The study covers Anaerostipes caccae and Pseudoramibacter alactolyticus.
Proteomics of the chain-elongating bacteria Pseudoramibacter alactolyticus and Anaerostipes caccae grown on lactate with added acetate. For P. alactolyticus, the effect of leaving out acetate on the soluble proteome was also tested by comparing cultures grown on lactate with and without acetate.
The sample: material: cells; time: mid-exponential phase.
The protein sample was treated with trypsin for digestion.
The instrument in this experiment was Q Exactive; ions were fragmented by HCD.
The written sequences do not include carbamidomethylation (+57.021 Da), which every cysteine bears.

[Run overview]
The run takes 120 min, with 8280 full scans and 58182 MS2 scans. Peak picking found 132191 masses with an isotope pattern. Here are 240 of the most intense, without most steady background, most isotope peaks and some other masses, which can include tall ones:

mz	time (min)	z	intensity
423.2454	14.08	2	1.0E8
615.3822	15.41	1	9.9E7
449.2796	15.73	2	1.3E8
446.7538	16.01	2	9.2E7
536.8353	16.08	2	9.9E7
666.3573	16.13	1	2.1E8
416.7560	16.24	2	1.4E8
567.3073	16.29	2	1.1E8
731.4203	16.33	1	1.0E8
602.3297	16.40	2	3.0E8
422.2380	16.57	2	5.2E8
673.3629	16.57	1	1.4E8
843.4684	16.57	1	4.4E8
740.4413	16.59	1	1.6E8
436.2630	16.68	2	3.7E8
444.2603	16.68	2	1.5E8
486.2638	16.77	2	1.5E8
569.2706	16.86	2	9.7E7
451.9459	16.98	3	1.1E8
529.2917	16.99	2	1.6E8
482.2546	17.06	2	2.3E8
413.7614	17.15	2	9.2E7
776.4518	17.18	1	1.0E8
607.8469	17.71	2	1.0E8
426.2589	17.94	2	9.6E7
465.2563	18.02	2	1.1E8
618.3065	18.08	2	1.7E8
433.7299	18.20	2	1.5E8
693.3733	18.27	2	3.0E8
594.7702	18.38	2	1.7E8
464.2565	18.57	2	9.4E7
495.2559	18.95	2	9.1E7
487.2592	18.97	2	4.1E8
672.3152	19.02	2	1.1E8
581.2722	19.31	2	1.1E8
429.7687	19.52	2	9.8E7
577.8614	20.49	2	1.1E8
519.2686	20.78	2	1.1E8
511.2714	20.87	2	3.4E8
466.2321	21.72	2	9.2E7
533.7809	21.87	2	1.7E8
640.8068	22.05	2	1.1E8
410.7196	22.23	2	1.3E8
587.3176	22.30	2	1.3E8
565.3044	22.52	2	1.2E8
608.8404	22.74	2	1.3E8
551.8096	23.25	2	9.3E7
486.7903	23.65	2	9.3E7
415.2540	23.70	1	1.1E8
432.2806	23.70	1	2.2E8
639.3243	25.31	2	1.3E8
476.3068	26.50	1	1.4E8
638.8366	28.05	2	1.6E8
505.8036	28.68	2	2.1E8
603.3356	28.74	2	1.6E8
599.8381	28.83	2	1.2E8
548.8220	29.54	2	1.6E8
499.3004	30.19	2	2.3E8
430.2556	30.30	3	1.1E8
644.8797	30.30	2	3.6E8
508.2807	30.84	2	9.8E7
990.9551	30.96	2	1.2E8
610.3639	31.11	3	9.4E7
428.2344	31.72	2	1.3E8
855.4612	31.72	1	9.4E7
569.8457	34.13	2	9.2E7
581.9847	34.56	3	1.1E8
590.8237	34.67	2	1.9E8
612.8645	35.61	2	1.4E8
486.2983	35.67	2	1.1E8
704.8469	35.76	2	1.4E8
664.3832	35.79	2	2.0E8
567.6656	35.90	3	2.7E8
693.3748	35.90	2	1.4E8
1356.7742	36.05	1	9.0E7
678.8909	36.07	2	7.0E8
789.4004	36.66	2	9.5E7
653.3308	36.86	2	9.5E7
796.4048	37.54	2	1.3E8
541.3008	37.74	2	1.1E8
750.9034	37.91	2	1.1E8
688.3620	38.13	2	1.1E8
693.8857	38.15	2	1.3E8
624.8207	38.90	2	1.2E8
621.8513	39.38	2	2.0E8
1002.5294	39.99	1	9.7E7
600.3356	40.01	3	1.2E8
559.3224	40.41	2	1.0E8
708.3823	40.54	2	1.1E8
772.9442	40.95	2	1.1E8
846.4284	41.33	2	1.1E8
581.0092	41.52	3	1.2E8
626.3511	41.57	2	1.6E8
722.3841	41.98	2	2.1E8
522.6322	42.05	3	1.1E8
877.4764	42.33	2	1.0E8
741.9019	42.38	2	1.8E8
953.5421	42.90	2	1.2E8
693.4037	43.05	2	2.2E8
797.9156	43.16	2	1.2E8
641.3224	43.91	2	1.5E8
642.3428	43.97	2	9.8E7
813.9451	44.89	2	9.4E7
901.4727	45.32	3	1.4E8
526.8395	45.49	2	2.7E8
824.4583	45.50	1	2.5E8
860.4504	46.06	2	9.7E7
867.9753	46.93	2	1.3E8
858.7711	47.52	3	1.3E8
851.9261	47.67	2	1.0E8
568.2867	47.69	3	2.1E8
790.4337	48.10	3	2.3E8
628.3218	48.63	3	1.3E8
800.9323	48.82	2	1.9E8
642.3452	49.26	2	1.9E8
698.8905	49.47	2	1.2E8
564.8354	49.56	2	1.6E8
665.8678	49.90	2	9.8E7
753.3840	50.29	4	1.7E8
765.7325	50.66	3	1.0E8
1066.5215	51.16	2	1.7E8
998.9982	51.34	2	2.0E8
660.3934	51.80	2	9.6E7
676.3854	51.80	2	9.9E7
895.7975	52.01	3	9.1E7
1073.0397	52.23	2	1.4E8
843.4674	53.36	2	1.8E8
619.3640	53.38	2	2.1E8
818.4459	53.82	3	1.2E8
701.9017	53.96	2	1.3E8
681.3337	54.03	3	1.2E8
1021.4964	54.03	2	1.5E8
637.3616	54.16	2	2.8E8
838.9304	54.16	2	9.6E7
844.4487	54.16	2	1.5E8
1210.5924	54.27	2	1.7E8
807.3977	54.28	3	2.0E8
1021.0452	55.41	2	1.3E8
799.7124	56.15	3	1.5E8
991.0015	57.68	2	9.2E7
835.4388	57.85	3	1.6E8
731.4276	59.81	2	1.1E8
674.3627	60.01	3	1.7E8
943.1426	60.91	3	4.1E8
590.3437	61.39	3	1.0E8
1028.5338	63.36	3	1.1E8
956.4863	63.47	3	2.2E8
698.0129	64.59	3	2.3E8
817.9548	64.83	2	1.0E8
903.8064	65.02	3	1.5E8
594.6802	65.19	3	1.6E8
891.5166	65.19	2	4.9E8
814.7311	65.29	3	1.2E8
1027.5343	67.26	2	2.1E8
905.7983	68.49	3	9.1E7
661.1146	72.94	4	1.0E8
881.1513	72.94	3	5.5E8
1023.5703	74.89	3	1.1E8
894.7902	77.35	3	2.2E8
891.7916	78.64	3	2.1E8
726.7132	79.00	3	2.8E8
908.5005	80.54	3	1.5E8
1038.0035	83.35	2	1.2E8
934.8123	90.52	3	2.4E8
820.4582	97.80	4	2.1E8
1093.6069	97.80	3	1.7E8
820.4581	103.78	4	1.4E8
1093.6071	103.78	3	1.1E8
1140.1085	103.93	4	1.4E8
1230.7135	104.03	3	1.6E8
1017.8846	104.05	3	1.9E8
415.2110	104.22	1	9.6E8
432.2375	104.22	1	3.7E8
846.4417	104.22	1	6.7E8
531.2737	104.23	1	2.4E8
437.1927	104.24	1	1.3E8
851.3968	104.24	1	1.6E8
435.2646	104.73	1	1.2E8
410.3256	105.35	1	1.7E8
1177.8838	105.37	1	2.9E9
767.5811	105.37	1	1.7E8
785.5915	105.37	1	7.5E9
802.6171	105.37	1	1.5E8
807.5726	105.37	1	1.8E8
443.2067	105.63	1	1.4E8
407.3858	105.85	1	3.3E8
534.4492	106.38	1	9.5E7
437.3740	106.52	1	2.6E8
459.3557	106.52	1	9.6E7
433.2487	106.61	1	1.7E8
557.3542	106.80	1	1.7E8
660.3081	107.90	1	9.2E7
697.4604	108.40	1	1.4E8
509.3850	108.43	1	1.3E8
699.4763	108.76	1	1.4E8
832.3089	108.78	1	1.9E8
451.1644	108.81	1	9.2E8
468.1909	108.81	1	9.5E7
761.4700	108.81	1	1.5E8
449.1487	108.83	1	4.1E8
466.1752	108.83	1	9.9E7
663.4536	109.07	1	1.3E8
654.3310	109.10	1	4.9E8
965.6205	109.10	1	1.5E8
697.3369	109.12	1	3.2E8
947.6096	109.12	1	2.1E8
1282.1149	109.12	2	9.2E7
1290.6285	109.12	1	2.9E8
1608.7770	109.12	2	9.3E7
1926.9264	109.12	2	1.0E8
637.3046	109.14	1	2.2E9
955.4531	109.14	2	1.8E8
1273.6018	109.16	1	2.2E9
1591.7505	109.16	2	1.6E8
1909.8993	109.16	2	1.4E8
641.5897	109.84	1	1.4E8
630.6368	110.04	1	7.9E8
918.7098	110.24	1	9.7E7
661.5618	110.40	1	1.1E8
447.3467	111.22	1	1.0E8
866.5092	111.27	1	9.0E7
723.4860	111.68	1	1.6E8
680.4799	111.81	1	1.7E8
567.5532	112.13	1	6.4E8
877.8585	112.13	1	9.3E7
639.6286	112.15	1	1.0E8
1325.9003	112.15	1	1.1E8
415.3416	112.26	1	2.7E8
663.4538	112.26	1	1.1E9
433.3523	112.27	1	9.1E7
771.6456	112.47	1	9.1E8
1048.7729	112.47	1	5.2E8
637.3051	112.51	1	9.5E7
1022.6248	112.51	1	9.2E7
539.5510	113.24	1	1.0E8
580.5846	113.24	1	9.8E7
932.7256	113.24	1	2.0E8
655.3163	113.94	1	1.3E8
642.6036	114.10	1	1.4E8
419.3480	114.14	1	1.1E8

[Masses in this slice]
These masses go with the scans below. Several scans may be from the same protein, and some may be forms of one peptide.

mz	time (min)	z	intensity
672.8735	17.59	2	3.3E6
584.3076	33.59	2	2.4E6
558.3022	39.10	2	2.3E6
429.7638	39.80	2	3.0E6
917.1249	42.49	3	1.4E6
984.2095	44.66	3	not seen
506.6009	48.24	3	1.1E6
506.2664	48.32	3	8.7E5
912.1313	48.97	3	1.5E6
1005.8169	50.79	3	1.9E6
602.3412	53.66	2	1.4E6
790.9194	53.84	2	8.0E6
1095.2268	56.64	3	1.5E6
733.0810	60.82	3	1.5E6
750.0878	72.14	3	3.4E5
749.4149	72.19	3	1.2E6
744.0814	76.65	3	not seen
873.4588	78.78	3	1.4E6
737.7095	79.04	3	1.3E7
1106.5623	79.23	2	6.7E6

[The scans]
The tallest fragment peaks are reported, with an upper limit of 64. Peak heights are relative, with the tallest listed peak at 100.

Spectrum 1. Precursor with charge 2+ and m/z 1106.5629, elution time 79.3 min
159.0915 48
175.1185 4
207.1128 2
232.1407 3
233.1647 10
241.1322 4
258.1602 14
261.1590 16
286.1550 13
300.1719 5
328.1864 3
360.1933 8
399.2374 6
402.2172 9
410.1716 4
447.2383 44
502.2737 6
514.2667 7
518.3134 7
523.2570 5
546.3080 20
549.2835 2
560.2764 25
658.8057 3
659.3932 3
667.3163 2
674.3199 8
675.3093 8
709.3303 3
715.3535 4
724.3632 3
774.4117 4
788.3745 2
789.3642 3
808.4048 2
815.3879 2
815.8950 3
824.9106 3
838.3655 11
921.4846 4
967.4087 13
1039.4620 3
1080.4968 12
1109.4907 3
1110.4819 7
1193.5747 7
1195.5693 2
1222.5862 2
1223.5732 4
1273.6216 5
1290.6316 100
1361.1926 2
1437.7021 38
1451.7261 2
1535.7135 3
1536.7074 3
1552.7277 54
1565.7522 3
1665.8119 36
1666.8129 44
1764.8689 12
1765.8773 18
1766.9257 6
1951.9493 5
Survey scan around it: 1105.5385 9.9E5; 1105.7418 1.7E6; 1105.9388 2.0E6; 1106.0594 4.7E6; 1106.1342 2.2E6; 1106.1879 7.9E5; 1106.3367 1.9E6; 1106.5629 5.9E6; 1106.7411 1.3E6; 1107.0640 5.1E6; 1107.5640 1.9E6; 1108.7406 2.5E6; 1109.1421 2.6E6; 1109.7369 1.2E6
Explained peaks: 175.1185 y1, 232.1407 y2, 360.1933 y3, 560.2764 y5, 675.3093 y6, 838.3655 y7, 967.4087 y8, 1080.4968 y9, 1193.5747 y10, 1290.6316 y11, 1437.7021 y12, 1552.7277 y13, 1665.8119 y14, 1764.8689 y15, 261.1590 b2, 447.2383 b3, 546.3080 b4, 659.3932 b5, 774.4117 b6, 921.4846 b7, 1535.7135 y13-NH3, 233.1647 a2, 518.3134 a4, 258.1602 internal WV-CO, 286.1550 internal WV, 300.1719 internal LW, 328.1864 internal VID, 399.2374 internal LWV, 514.2667 internal WVID, 159.0915 immonium W, 1536.7074 y13-NH3+i, 1666.8129 y14+i, 1765.8773 y15+i
Ranked matches:
* FLWVIDFPLLEYDAEQGR selected as M+1, probability 99%
Source protein: Aspartate--tRNA ligase (aspS, E6MEI5)

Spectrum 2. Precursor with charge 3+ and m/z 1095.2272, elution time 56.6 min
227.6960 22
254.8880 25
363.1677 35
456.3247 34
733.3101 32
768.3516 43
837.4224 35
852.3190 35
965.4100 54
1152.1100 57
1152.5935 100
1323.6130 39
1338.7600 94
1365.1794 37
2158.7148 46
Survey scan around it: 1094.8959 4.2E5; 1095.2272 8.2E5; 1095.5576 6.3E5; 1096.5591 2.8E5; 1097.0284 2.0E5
Explained peaks: 456.3247 y4, 1338.7600 y12, 363.1677 b3, 768.3516 b6
Ranked matches:
* TFNEYLLVPGYSSAECIPDNVDLKTPLVK selected as M+1, probability 60%
Source protein: Inosine 5-monophosphate dehydrogenase (HMP0721_0243, E6ME10), if the peptide is right

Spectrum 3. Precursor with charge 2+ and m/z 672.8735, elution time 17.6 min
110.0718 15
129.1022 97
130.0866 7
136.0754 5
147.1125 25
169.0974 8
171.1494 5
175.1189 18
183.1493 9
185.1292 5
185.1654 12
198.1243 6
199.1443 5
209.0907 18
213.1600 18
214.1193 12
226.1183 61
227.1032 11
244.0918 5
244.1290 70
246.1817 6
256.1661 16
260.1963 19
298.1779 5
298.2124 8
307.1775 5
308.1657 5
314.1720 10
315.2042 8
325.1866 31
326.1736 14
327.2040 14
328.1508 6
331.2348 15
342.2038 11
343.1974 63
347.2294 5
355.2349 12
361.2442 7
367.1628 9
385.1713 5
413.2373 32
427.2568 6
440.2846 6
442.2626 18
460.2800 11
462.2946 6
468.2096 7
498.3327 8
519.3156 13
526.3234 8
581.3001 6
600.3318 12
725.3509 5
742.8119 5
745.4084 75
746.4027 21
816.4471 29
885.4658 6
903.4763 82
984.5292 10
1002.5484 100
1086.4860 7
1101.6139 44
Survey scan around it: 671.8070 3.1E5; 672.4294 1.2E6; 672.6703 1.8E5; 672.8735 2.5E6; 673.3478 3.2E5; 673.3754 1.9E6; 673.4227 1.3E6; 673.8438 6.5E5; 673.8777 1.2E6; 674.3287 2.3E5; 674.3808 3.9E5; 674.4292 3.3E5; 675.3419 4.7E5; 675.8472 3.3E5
Explained peaks: 147.1125 y1, 260.1963 y2, 361.2442 y3, 462.2946 y4, 519.3156 y5, 745.4084 y7, 816.4471 y8, 903.4763 y9, 1002.5484 y10, 1101.6139 y11, 244.1290 b2, 343.1974 b3, 442.2626 b4, 600.3318 b6, 129.1022 y1-H2O, 130.0866 y1-NH3, 885.4658 y9-H2O, 984.5292 y10-H2O, 226.1183 b2-H2O, 227.1032 b2-NH3, 325.1866 b3-H2O, 326.1736 b3-NH3, 315.2042 a3, 169.0974 internal AP, 171.1494 internal VV-CO, 199.1443 internal VV, 385.1713 internal SAPE
Ranked matches:
* DKVVSAPEGTTLK, probability 99%
Source protein: Inosine 5-monophosphate dehydrogenase (HMP0721_0243, E6ME10)

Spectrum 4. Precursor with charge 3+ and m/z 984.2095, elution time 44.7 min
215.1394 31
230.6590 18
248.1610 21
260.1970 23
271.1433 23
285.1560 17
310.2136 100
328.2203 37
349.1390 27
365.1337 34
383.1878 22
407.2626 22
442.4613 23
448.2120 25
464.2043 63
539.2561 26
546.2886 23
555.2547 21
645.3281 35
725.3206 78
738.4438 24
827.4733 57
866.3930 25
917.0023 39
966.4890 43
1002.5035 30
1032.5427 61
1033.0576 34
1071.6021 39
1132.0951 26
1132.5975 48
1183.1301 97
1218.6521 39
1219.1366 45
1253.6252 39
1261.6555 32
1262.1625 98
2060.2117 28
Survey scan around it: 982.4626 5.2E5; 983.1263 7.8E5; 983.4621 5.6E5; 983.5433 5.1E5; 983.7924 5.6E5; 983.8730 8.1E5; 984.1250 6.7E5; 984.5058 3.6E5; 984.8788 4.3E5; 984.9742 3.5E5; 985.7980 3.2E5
Explained peaks: 827.4733 y7, 917.0023 y17(2+), 1132.0951 y21(2+), 1261.6555 y24(2+), 215.1394 b2, 328.2203 b3, 1218.6521 b24(2+), 310.2136 b3-H2O, 1132.5975 y21(2+)+i, 1262.1625 y24(2+)+i
Ranked matches:
* LTLVSATSITEGGAHDVILKDTNVQPIR selected as M+2, probability 85%
Source protein: Inosine 5-monophosphate dehydrogenase (HMP0721_0243, E6ME10)

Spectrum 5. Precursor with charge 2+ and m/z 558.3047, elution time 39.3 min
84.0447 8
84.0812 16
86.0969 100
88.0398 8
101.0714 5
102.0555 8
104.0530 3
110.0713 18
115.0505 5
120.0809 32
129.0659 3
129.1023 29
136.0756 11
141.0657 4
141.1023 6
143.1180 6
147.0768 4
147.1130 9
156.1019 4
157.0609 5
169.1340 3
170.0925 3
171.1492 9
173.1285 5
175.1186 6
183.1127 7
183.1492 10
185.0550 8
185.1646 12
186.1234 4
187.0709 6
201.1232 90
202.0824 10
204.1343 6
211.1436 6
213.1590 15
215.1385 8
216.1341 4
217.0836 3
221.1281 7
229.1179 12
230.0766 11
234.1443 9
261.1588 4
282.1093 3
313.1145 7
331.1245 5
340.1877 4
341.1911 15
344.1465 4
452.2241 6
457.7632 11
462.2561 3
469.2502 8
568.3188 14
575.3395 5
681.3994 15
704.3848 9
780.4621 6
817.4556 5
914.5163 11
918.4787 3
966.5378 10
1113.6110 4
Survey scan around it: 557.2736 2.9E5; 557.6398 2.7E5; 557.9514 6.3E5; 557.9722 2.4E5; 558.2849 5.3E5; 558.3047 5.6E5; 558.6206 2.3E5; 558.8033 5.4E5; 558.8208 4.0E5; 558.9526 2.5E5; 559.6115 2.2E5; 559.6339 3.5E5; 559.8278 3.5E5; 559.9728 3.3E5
Explained peaks: 147.1130 y1, 234.1443 y2, 462.2561 y4, 575.3395 y5, 704.3848 y6, 914.5163 y8, 457.7632 y8(2+), 202.0824 b2, 129.1023 y1-H2O, 216.1341 y2-H2O, 185.0550 b2-NH3, 282.1093 b3-NH3, 340.1877 internal PLE, 84.0447 immonium E-H2O, 84.0812 immonium K-NH3, 86.0969 immonium L/I, 88.0398 immonium D, 102.0555 immonium E
Ranked matches:
* SNPLELLDSK, probability 90%
Source protein: Inosine 5-monophosphate dehydrogenase (HMP0721_0243, E6ME10)

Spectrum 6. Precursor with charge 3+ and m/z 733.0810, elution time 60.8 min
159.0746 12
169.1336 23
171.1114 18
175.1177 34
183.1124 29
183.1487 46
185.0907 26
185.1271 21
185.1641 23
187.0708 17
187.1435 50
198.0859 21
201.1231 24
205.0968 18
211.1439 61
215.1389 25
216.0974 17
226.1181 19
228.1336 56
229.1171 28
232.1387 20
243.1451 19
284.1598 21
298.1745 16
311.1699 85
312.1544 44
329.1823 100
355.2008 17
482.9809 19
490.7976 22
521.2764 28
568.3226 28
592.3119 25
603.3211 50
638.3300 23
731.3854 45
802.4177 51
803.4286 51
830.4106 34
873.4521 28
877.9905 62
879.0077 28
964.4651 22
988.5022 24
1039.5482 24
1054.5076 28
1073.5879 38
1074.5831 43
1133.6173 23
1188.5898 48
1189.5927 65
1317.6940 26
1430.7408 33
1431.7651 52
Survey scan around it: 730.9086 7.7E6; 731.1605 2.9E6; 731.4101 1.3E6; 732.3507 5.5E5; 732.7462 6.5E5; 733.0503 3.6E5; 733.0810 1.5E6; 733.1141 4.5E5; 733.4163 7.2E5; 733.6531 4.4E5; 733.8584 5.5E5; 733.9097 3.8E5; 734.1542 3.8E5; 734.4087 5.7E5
Explained peaks: 175.1177 y1, 568.3226 y4, 731.3854 y5, 802.4177 y6, 1073.5879 y9, 1188.5898 y10, 1430.7408 y12, 228.1336 b2, 329.1823 b3, 311.1699 b3-H2O, 312.1544 b3-NH3, 1074.5831 y9+i, 1189.5927 y10+i
Ranked matches:
* LNTLPIINKDGTLAYFVFR selected as M+2, probability 95%
Source protein: Inosine 5-monophosphate dehydrogenase (HMP0721_0243, E6ME10)

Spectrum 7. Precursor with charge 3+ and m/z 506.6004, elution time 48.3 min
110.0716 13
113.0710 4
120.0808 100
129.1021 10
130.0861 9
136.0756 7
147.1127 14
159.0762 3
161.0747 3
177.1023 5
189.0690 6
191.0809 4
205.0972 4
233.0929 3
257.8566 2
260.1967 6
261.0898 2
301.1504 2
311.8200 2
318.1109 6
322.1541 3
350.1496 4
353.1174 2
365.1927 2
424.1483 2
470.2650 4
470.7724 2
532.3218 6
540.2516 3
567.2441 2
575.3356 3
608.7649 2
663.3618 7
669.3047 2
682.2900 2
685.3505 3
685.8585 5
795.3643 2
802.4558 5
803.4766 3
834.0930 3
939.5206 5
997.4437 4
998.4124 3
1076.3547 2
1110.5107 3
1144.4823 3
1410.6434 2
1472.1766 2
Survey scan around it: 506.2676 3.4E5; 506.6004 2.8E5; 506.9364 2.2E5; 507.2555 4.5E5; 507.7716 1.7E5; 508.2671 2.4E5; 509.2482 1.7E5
Explained peaks: 147.1127 y1, 260.1967 y2, 575.3356 y5, 802.4558 y7, 939.5206 y8, 470.2650 y8(2+), 685.3505 y12(2+), 205.0972 b2, 129.1021 y1-H2O, 130.0861 y1-NH3, 177.1023 a2, 161.0747 internal GM-CO, 189.0690 internal GM, 233.0929 internal ME-CO, 261.0898 internal ME, 318.1109 internal GME, 365.1927 internal LHN, 110.0716 immonium H, 120.0808 immonium F, 685.8585 y12(2+)+i
Ranked matches:
* FGMELHNLSDILK selected as M+1, probability 99%
Source protein: Aspartate--tRNA ligase (aspS, E6MEI5)

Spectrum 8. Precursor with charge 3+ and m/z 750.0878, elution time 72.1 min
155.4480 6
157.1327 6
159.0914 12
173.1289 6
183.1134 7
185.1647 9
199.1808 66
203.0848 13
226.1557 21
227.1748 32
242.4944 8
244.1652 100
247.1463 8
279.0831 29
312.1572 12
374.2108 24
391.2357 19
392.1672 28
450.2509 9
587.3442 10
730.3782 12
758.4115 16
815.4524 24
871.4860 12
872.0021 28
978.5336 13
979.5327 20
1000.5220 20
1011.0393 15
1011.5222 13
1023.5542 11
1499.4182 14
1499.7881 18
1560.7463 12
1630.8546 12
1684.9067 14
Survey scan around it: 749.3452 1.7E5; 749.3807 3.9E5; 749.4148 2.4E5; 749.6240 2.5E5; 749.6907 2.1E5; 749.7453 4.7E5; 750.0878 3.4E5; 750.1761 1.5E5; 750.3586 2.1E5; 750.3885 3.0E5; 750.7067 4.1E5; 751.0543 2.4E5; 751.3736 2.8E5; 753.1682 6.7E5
Explained peaks: 244.1652 y2, 391.2357 y3, 758.4115 y13(2+), 227.1748 b2, 374.2108 b3, 226.1557 y2-H2O, 199.1808 a2, 392.1672 internal IM(ox)M
Ranked matches:
* LIM(ox)MLLDLDNIRDVIAFPK selected as M+2, probability 80%
* LIMM(ox)LLDLDNIRDVIAFPK selected as M+2, probability 5%
Source protein: Aspartate--tRNA ligase (aspS, E6MEI5)

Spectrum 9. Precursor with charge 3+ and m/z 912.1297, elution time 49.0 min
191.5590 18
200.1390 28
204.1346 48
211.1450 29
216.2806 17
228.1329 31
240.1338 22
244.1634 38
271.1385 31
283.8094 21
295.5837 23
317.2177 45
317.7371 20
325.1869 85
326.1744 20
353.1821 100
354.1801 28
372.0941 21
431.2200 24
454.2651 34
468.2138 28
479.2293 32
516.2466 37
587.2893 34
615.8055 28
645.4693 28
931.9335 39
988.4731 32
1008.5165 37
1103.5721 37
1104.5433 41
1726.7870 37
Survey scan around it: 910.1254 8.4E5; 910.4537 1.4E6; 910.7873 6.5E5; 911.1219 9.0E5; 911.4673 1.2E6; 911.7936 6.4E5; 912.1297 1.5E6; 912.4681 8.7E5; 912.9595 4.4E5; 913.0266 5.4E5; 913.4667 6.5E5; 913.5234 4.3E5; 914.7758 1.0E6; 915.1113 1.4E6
Explained peaks: 204.1346 y2, 317.2177 y3, 1103.5721 b10, 931.9335 b16(2+), 988.4731 b17(2+), 1726.7870 y15-NH3, 325.1869 b4-H2O
Ranked matches:
* AASIVRDYLNHEGFCEIETPILGK selected as M+2, probability 60%
Source protein: Aspartate--tRNA ligase (aspS, E6MEI5), if the peptide is right

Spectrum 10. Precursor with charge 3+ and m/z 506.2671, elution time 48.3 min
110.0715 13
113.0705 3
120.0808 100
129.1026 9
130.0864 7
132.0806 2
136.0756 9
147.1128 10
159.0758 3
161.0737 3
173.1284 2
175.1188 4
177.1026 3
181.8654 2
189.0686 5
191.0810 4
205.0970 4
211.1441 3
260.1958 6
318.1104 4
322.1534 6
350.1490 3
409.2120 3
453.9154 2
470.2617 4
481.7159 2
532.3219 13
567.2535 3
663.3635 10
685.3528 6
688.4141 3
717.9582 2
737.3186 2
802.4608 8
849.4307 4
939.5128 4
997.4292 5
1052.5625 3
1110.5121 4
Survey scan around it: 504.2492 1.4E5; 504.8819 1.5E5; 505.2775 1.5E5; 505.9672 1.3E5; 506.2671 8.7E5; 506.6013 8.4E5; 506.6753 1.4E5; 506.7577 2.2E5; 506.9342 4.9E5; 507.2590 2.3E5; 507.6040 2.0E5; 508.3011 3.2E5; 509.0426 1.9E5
Explained peaks: 147.1128 y1, 260.1958 y2, 688.4141 y6, 802.4608 y7, 939.5128 y8, 470.2617 y8(2+), 685.3528 y12(2+), 205.0970 b2, 129.1026 y1-H2O, 130.0864 y1-NH3, 177.1026 a2, 161.0737 internal GM-CO, 189.0686 internal GM, 318.1104 internal GME, 110.0715 immonium H, 120.0808 immonium F
Ranked matches:
* FGMELHNLSDILK, probability 95%
Source protein: Aspartate--tRNA ligase (aspS, E6MEI5)

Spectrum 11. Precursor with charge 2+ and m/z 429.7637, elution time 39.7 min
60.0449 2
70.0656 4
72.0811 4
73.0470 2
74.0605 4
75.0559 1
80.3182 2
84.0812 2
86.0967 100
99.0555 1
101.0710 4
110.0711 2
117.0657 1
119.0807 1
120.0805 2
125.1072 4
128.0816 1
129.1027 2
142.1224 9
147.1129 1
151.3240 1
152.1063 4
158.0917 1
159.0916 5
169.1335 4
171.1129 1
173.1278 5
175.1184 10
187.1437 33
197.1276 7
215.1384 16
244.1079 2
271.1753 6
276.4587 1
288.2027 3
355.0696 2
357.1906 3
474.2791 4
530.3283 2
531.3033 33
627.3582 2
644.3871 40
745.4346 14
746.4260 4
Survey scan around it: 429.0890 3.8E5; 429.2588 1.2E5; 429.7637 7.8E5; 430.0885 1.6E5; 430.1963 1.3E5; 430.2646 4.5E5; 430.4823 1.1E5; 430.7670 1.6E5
Explained peaks: 175.1184 y1, 288.2027 y2, 474.2791 y3, 531.3033 y4, 644.3871 y5, 745.4346 y6, 215.1384 b2, 158.0917 y1-NH3, 271.1753 y2-NH3, 627.3582 y5-NH3, 197.1276 b2-H2O, 187.1437 a2, 171.1129 internal LG, 244.1079 internal GW, 357.1906 internal LGW, 74.0605 immonium T, 86.0967 immonium L/I, 159.0916 immonium W
Ranked matches:
* LTLGWIR, probability 99%
Source protein: Inosine 5-monophosphate dehydrogenase (HMP0721_0243, E6ME10)

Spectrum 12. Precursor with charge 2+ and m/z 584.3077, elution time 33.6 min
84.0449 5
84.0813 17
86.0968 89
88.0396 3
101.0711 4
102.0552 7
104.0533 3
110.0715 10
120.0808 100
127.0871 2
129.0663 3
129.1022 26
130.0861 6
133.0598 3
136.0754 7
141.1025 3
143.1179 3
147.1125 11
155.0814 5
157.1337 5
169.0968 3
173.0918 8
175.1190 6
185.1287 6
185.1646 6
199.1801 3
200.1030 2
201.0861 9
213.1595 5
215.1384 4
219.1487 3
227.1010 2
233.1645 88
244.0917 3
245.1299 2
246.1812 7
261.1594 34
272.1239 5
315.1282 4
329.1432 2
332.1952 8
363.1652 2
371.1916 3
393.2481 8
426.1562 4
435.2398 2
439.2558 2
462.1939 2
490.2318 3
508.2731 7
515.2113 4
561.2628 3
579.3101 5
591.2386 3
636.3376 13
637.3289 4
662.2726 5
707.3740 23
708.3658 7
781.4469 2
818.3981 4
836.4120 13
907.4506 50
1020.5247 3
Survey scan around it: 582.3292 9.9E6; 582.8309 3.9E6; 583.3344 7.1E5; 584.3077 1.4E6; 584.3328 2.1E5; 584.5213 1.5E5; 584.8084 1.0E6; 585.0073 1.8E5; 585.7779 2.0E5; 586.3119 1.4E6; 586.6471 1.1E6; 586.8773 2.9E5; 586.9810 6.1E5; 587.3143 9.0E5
Explained peaks: 147.1125 y1, 246.1812 y2, 393.2481 y3, 508.2731 y4, 579.3101 y5, 636.3376 y6, 707.3740 y7, 836.4120 y8, 907.4506 y9, 1020.5247 y10, 261.1594 b2, 332.1952 b3, 129.1022 y1-H2O, 130.0861 y1-NH3, 818.3981 y8-H2O, 233.1645 a2, 101.0711 internal AG-CO, 129.0663 internal AG, 157.1337 internal LA-CO, 173.0918 internal AE-CO, 185.1287 internal LA, 200.1030 internal AGA, 201.0861 internal AE, 244.0917 internal GAD, 272.1239 internal AEA, 315.1282 internal AGAD, 329.1432 internal AEAG, 84.0449 immonium E-H2O, 84.0813 immonium K-NH3, 86.0968 immonium L/I, 88.0396 immonium D, 102.0552 immonium E, 120.0808 immonium F
Ranked matches:
* FLAEAGADFVK, probability 99%
Source protein: Inosine 5-monophosphate dehydrogenase (HMP0721_0243, E6ME10)

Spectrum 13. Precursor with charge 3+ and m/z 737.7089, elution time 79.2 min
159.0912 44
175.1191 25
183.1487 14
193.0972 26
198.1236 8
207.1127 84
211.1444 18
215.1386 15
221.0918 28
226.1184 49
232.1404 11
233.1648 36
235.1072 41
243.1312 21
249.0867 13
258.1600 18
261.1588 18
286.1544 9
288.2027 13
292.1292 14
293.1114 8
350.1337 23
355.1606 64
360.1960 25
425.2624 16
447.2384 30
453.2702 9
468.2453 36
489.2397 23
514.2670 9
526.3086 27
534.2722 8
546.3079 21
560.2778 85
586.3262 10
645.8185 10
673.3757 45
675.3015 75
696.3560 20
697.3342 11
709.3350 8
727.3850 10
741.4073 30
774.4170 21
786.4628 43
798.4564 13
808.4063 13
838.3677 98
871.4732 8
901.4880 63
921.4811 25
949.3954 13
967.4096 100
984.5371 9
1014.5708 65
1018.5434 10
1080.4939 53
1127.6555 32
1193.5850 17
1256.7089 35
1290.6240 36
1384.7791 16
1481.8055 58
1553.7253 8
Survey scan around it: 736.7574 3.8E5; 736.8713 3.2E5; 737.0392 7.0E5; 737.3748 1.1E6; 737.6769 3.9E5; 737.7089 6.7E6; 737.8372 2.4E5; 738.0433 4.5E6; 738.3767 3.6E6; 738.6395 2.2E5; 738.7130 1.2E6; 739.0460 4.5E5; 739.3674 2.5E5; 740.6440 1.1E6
Explained peaks: 175.1191 y1, 232.1404 y2, 360.1960 y3, 489.2397 y4, 560.2778 y5, 675.3015 y6, 838.3677 y7, 967.4096 y8, 1080.4939 y9, 1193.5850 y10, 1290.6240 y11, 645.8185 y11(2+), 261.1588 b2, 447.2384 b3, 546.3079 b4, 774.4170 b6, 921.4811 b7, 1018.5434 b8, 949.3954 y8-H2O, 233.1648 a2, 183.1487 internal PL-CO, 211.1444 internal PL, 215.1386 internal LE-CO, 243.1312 internal LE, 258.1600 internal WV-CO, 286.1544 internal WV, 293.1114 internal EY, 350.1337 internal YDA, 453.2702 internal PLLE, 514.2670 internal WVID, 159.0912 immonium W
Ranked matches:
* FLWVIDFPLLEYDAEQGR, probability 99%
Source protein: Aspartate--tRNA ligase (aspS, E6MEI5)

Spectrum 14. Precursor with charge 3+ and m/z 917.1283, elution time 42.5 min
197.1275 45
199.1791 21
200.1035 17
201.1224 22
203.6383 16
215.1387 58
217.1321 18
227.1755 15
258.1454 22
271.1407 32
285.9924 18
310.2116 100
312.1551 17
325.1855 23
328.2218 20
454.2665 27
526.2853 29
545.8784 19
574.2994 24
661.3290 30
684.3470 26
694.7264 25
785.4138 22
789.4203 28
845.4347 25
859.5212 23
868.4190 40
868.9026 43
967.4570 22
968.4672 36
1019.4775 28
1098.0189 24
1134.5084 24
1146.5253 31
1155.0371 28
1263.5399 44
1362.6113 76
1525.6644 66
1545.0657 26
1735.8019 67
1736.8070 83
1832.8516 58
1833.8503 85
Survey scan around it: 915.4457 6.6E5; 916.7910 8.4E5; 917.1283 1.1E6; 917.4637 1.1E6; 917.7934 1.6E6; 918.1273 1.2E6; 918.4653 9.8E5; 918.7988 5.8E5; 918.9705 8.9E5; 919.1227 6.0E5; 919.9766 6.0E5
Explained peaks: 574.2994 y5, 661.3290 y6, 789.4203 y7, 1019.4775 y9, 1134.5084 y10, 1263.5399 y11, 1362.6113 y12, 1525.6644 y13, 1735.8019 y15, 868.4190 y15(2+), 1832.8516 y16, 967.4570 y17(2+), 215.1387 b2, 328.2218 b3, 197.1275 b2-H2O, 310.2116 b3-H2O, 199.1791 internal IL-CO, 227.1755 internal IL, 1736.8070 y15+i, 1833.8503 y16+i
Ranked matches:
* LTILDTSATPPIYVEDDDKSGENVR selected as M+1, probability 99%
Source protein: Aspartate--tRNA ligase (aspS, E6MEI5)

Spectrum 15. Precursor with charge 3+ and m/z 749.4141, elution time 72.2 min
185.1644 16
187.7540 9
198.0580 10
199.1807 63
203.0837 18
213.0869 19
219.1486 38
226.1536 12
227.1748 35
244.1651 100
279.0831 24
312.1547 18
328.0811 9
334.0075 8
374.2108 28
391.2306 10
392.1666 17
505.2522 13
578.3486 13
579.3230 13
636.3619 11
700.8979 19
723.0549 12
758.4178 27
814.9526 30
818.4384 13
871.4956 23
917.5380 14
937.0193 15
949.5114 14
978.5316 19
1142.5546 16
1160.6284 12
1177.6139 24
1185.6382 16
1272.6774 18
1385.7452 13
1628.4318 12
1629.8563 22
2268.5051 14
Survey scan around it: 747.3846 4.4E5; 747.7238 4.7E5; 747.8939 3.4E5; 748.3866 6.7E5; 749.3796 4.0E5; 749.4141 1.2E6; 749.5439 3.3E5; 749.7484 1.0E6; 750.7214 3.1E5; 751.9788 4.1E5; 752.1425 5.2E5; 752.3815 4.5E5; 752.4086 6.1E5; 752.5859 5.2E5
Explained peaks: 244.1651 y2, 391.2306 y3, 700.8979 y12(2+), 758.4178 y13(2+), 814.9526 y14(2+), 871.4956 y15(2+), 937.0193 y16(2+), 227.1748 b2, 374.2108 b3, 505.2522 b4, 226.1536 y2-H2O, 199.1807 a2, 279.0831 internal M(ox)M, 392.1666 internal IM(ox)M
Ranked matches:
* LIM(ox)MLLDLDNIRDVIAFPK, probability 90%
Source protein: Aspartate--tRNA ligase (aspS, E6MEI5)

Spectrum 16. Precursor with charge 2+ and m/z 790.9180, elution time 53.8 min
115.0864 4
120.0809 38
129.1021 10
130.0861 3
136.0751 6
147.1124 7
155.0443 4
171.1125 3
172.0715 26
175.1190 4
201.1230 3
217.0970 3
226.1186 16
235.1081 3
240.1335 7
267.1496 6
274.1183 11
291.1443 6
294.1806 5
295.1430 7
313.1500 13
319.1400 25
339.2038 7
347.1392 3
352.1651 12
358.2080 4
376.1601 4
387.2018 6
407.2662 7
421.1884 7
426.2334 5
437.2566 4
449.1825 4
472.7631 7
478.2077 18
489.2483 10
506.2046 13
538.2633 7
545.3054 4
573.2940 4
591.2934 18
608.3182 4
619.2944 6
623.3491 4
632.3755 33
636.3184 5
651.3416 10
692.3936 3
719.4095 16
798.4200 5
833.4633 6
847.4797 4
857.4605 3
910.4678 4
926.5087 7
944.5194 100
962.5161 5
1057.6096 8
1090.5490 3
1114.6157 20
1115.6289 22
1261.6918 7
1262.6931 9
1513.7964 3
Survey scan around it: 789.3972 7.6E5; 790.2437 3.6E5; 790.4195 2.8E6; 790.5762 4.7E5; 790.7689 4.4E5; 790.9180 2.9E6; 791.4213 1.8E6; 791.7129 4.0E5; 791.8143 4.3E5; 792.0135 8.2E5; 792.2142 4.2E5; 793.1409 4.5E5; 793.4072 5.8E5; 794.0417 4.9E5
Explained peaks: 147.1124 y1, 294.1806 y2, 407.2662 y3, 632.3755 y5, 719.4095 y6, 944.5194 y8, 472.7631 y8(2+), 1057.6096 y9, 1114.6157 y10, 1261.6918 y11, 172.0715 b2, 319.1400 b3, 636.3184 b6, 129.1021 y1-H2O, 130.0861 y1-NH3, 926.5087 y8-H2O, 155.0443 b2-NH3, 449.1825 b4-NH3, 506.2046 b5-NH3, 619.2944 b6-NH3, 291.1443 a3, 608.3182 a6, 171.1125 internal GL, 226.1186 internal PQ, 267.1496 internal FF-CO, 295.1430 internal FF, 313.1500 internal PQS, 339.2038 internal LPQ, 352.1651 internal FFG, 426.2334 internal LPQS, 538.2633 internal PQSPQ, 651.3416 internal PQSPQL, 120.0809 immonium F, 1115.6289 y10+i, 1262.6931 y11+i
Ranked matches:
* GNFFGLPQSPQLFK selected as M+1, probability 99%
Source protein: Aspartate--tRNA ligase (aspS, E6MEI5)

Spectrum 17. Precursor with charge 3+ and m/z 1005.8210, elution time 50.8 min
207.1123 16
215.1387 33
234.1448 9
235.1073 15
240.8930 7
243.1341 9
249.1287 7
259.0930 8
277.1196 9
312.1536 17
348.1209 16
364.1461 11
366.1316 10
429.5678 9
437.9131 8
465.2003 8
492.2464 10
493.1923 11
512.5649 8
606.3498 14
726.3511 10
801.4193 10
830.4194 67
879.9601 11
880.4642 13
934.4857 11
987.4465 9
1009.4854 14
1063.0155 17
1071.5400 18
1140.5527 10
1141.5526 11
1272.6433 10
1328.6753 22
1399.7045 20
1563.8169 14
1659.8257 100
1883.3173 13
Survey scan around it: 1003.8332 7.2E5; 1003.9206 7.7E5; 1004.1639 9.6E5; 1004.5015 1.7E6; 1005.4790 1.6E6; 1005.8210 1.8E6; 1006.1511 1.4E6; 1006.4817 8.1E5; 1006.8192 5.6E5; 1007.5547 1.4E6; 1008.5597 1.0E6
Explained peaks: 234.1448 y2, 606.3498 y6, 934.4857 y9, 1071.5400 y10, 1328.6753 y13, 1399.7045 y14, 1659.8257 y16, 830.4194 y16(2+), 879.9601 y17(2+), 1140.5527 y22(2+), 243.1341 b2, 312.1536 b3-H2O, 215.1387 a2, 207.1123 internal SF-CO, 235.1073 internal SF, 259.0930 internal EE, 277.1196 internal FE, 348.1209 internal DSY-H2O, 366.1316 internal DSY, 465.2003 internal VDSY, 493.1923 internal SFEE, 880.4642 y17(2+)+i
Ranked matches:
* ELSFEEGVDSYVPYAGSLHDNVTGTLSK selected as M+1, probability 90%
Source protein: Inosine 5-monophosphate dehydrogenase (HMP0721_0243, E6ME10)

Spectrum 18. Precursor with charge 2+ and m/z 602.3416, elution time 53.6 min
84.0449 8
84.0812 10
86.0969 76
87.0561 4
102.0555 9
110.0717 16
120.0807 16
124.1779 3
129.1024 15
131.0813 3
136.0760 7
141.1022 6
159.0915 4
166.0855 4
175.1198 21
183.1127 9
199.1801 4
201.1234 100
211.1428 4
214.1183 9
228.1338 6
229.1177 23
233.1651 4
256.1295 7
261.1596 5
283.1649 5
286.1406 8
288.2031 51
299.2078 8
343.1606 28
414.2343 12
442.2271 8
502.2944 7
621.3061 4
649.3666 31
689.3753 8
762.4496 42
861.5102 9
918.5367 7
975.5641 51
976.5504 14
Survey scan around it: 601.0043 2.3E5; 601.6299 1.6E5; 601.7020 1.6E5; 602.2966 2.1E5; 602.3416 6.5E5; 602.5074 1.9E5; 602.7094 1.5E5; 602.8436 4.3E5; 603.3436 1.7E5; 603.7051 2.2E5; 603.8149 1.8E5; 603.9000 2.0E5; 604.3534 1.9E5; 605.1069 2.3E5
Explained peaks: 175.1198 y1, 288.2031 y2, 502.2944 y4, 649.3666 y5, 762.4496 y6, 861.5102 y7, 918.5367 y8, 975.5641 y9, 229.1177 b2, 286.1406 b3, 343.1606 b4, 442.2271 b5, 201.1234 a2, 414.2343 a5, 214.1183 internal GGV, 228.1338 internal LGG, 233.1651 internal IF-CO, 261.1596 internal IF, 86.0969 immonium L/I, 120.0807 immonium F
Ranked matches:
* DLGGVIFVDLR, probability 99%
Source protein: Aspartate--tRNA ligase (aspS, E6MEI5)

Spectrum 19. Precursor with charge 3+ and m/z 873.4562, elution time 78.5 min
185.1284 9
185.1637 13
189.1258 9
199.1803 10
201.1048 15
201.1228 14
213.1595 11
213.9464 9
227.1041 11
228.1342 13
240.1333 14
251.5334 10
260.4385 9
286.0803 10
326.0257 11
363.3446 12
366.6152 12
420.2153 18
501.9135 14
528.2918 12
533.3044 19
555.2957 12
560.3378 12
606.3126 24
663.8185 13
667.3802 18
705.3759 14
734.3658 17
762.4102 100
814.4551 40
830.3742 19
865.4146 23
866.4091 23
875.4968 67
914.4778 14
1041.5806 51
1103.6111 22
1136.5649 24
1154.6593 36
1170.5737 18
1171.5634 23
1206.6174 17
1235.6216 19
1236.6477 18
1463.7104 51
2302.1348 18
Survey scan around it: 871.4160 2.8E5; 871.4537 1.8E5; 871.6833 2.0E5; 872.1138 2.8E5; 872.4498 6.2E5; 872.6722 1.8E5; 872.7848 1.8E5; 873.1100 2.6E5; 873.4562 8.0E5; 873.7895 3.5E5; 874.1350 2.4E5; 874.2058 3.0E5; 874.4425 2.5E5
Explained peaks: 420.2153 y4, 606.3126 y6, 734.3658 y7, 865.4146 y8, 1136.5649 y11, 1235.6216 y12, 1463.7104 y14, 667.3802 b7, 814.4551 b8, 1041.5806 b10, 1154.6593 b11, 1236.6477 y24-NH3(2+), 240.1333 internal APA
Ranked matches:
* KGEAPALFINIPMVSAIMQSVSGEK selected as M+1, probability 90%
Source protein: Inosine 5-monophosphate dehydrogenase (HMP0721_0243, E6ME10)

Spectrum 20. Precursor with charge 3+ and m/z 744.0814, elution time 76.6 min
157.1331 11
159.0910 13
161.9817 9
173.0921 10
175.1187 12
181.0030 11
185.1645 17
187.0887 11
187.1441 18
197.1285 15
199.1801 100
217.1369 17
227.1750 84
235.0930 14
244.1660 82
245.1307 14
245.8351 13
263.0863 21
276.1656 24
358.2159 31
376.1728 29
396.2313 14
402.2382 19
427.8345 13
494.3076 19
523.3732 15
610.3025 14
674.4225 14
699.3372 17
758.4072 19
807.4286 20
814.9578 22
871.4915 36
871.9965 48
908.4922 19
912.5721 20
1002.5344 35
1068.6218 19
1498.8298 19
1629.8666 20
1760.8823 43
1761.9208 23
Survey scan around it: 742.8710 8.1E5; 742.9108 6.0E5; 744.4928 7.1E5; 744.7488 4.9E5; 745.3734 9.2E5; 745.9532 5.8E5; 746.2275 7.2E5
Relative to scan 15, the neutral mass is about 16.00 Da lighter. Shared peaks include scan 15's b2, y2, y13(2+), y14(2+) and y15(2+). Moved by the same mass: that scan's b3 to 358.2159.
Explained peaks: 244.1660 y2, 674.4225 y6, 758.4072 y13(2+), 814.9578 y14(2+), 871.4915 y15(2+), 1002.5344 y17(2+), 227.1750 b2, 358.2159 b3, 199.1801 a2, 217.1369 internal IM-CO, 235.0930 internal MM-CO, 245.1307 internal IM, 263.0863 internal MM, 376.1728 internal IMM, 871.9965 y15(2+)+i
Ranked matches:
* LIMMLLDLDNIRDVIAFPK, probability 90%
Source protein: Aspartate--tRNA ligase (aspS, E6MEI5)

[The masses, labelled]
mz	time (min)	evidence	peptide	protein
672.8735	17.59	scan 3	DKVVSAPEGTTLK	Inosine 5-monophosphate dehydrogenase (E6ME10)
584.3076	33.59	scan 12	FLAEAGADFVK	Inosine 5-monophosphate dehydrogenase (E6ME10)
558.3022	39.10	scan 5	SNPLELLDSK	Inosine 5-monophosphate dehydrogenase (E6ME10)
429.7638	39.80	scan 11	LTLGWIR	Inosine 5-monophosphate dehydrogenase (E6ME10)
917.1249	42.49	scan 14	LTILDTSATPPIYVEDDDKSGENVR selected as M+1	aspS
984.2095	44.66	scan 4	LTLVSATSITEGGAHDVILKDTNVQPIR selected as M+2	Inosine 5-monophosphate dehydrogenase (E6ME10)
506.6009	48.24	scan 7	FGMELHNLSDILK selected as M+1	aspS
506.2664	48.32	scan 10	FGMELHNLSDILK	aspS
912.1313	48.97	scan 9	AASIVRDYLNHEGFCEIETPILGK selected as M+2 (uncertain)	aspS, if the peptide is right
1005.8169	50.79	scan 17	ELSFEEGVDSYVPYAGSLHDNVTGTLSK selected as M+1	Inosine 5-monophosphate dehydrogenase (E6ME10)
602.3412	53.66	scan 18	DLGGVIFVDLR	aspS
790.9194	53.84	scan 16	GNFFGLPQSPQLFK selected as M+1	aspS
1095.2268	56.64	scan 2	TFNEYLLVPGYSSAECIPDNVDLKTPLVK selected as M+1 (uncertain)	Inosine 5-monophosphate dehydrogenase (E6ME10), if the peptide is right
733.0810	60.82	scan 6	LNTLPIINKDGTLAYFVFR selected as M+2	Inosine 5-monophosphate dehydrogenase (E6ME10)
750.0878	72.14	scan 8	LIM(ox)MLLDLDNIRDVIAFPK selected as M+2 (site uncertain)	aspS
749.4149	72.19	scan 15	LIM(ox)MLLDLDNIRDVIAFPK	aspS
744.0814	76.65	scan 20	LIMMLLDLDNIRDVIAFPK	aspS
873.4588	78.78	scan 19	KGEAPALFINIPMVSAIMQSVSGEK selected as M+1	Inosine 5-monophosphate dehydrogenase (E6ME10)
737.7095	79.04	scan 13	FLWVIDFPLLEYDAEQGR	aspS
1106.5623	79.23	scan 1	FLWVIDFPLLEYDAEQGR selected as M+1	aspS

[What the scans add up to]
- Scans 1, 7, 8, 10, 13, 14, 15, 16, 18 and 20: 6 peptides of Aspartate--tRNA ligase (aspS, E6MEI5). These scans cover residues 34-44, 105-129, 193-206, 297-309, 431-448 and 543-561 of its 593 residues. Scan 9 may belong here too.
- Scans 3, 4, 5, 6, 11, 12, 17 and 19: 8 peptides of Inosine 5-monophosphate dehydrogenase (HMP0721_0243, E6ME10). These scans cover residues 42-66, 171-183, 194-212, 220-229, 272-278, 300-310, 426-453 and 475-502 of its 502 residues. Scan 2 may belong here too.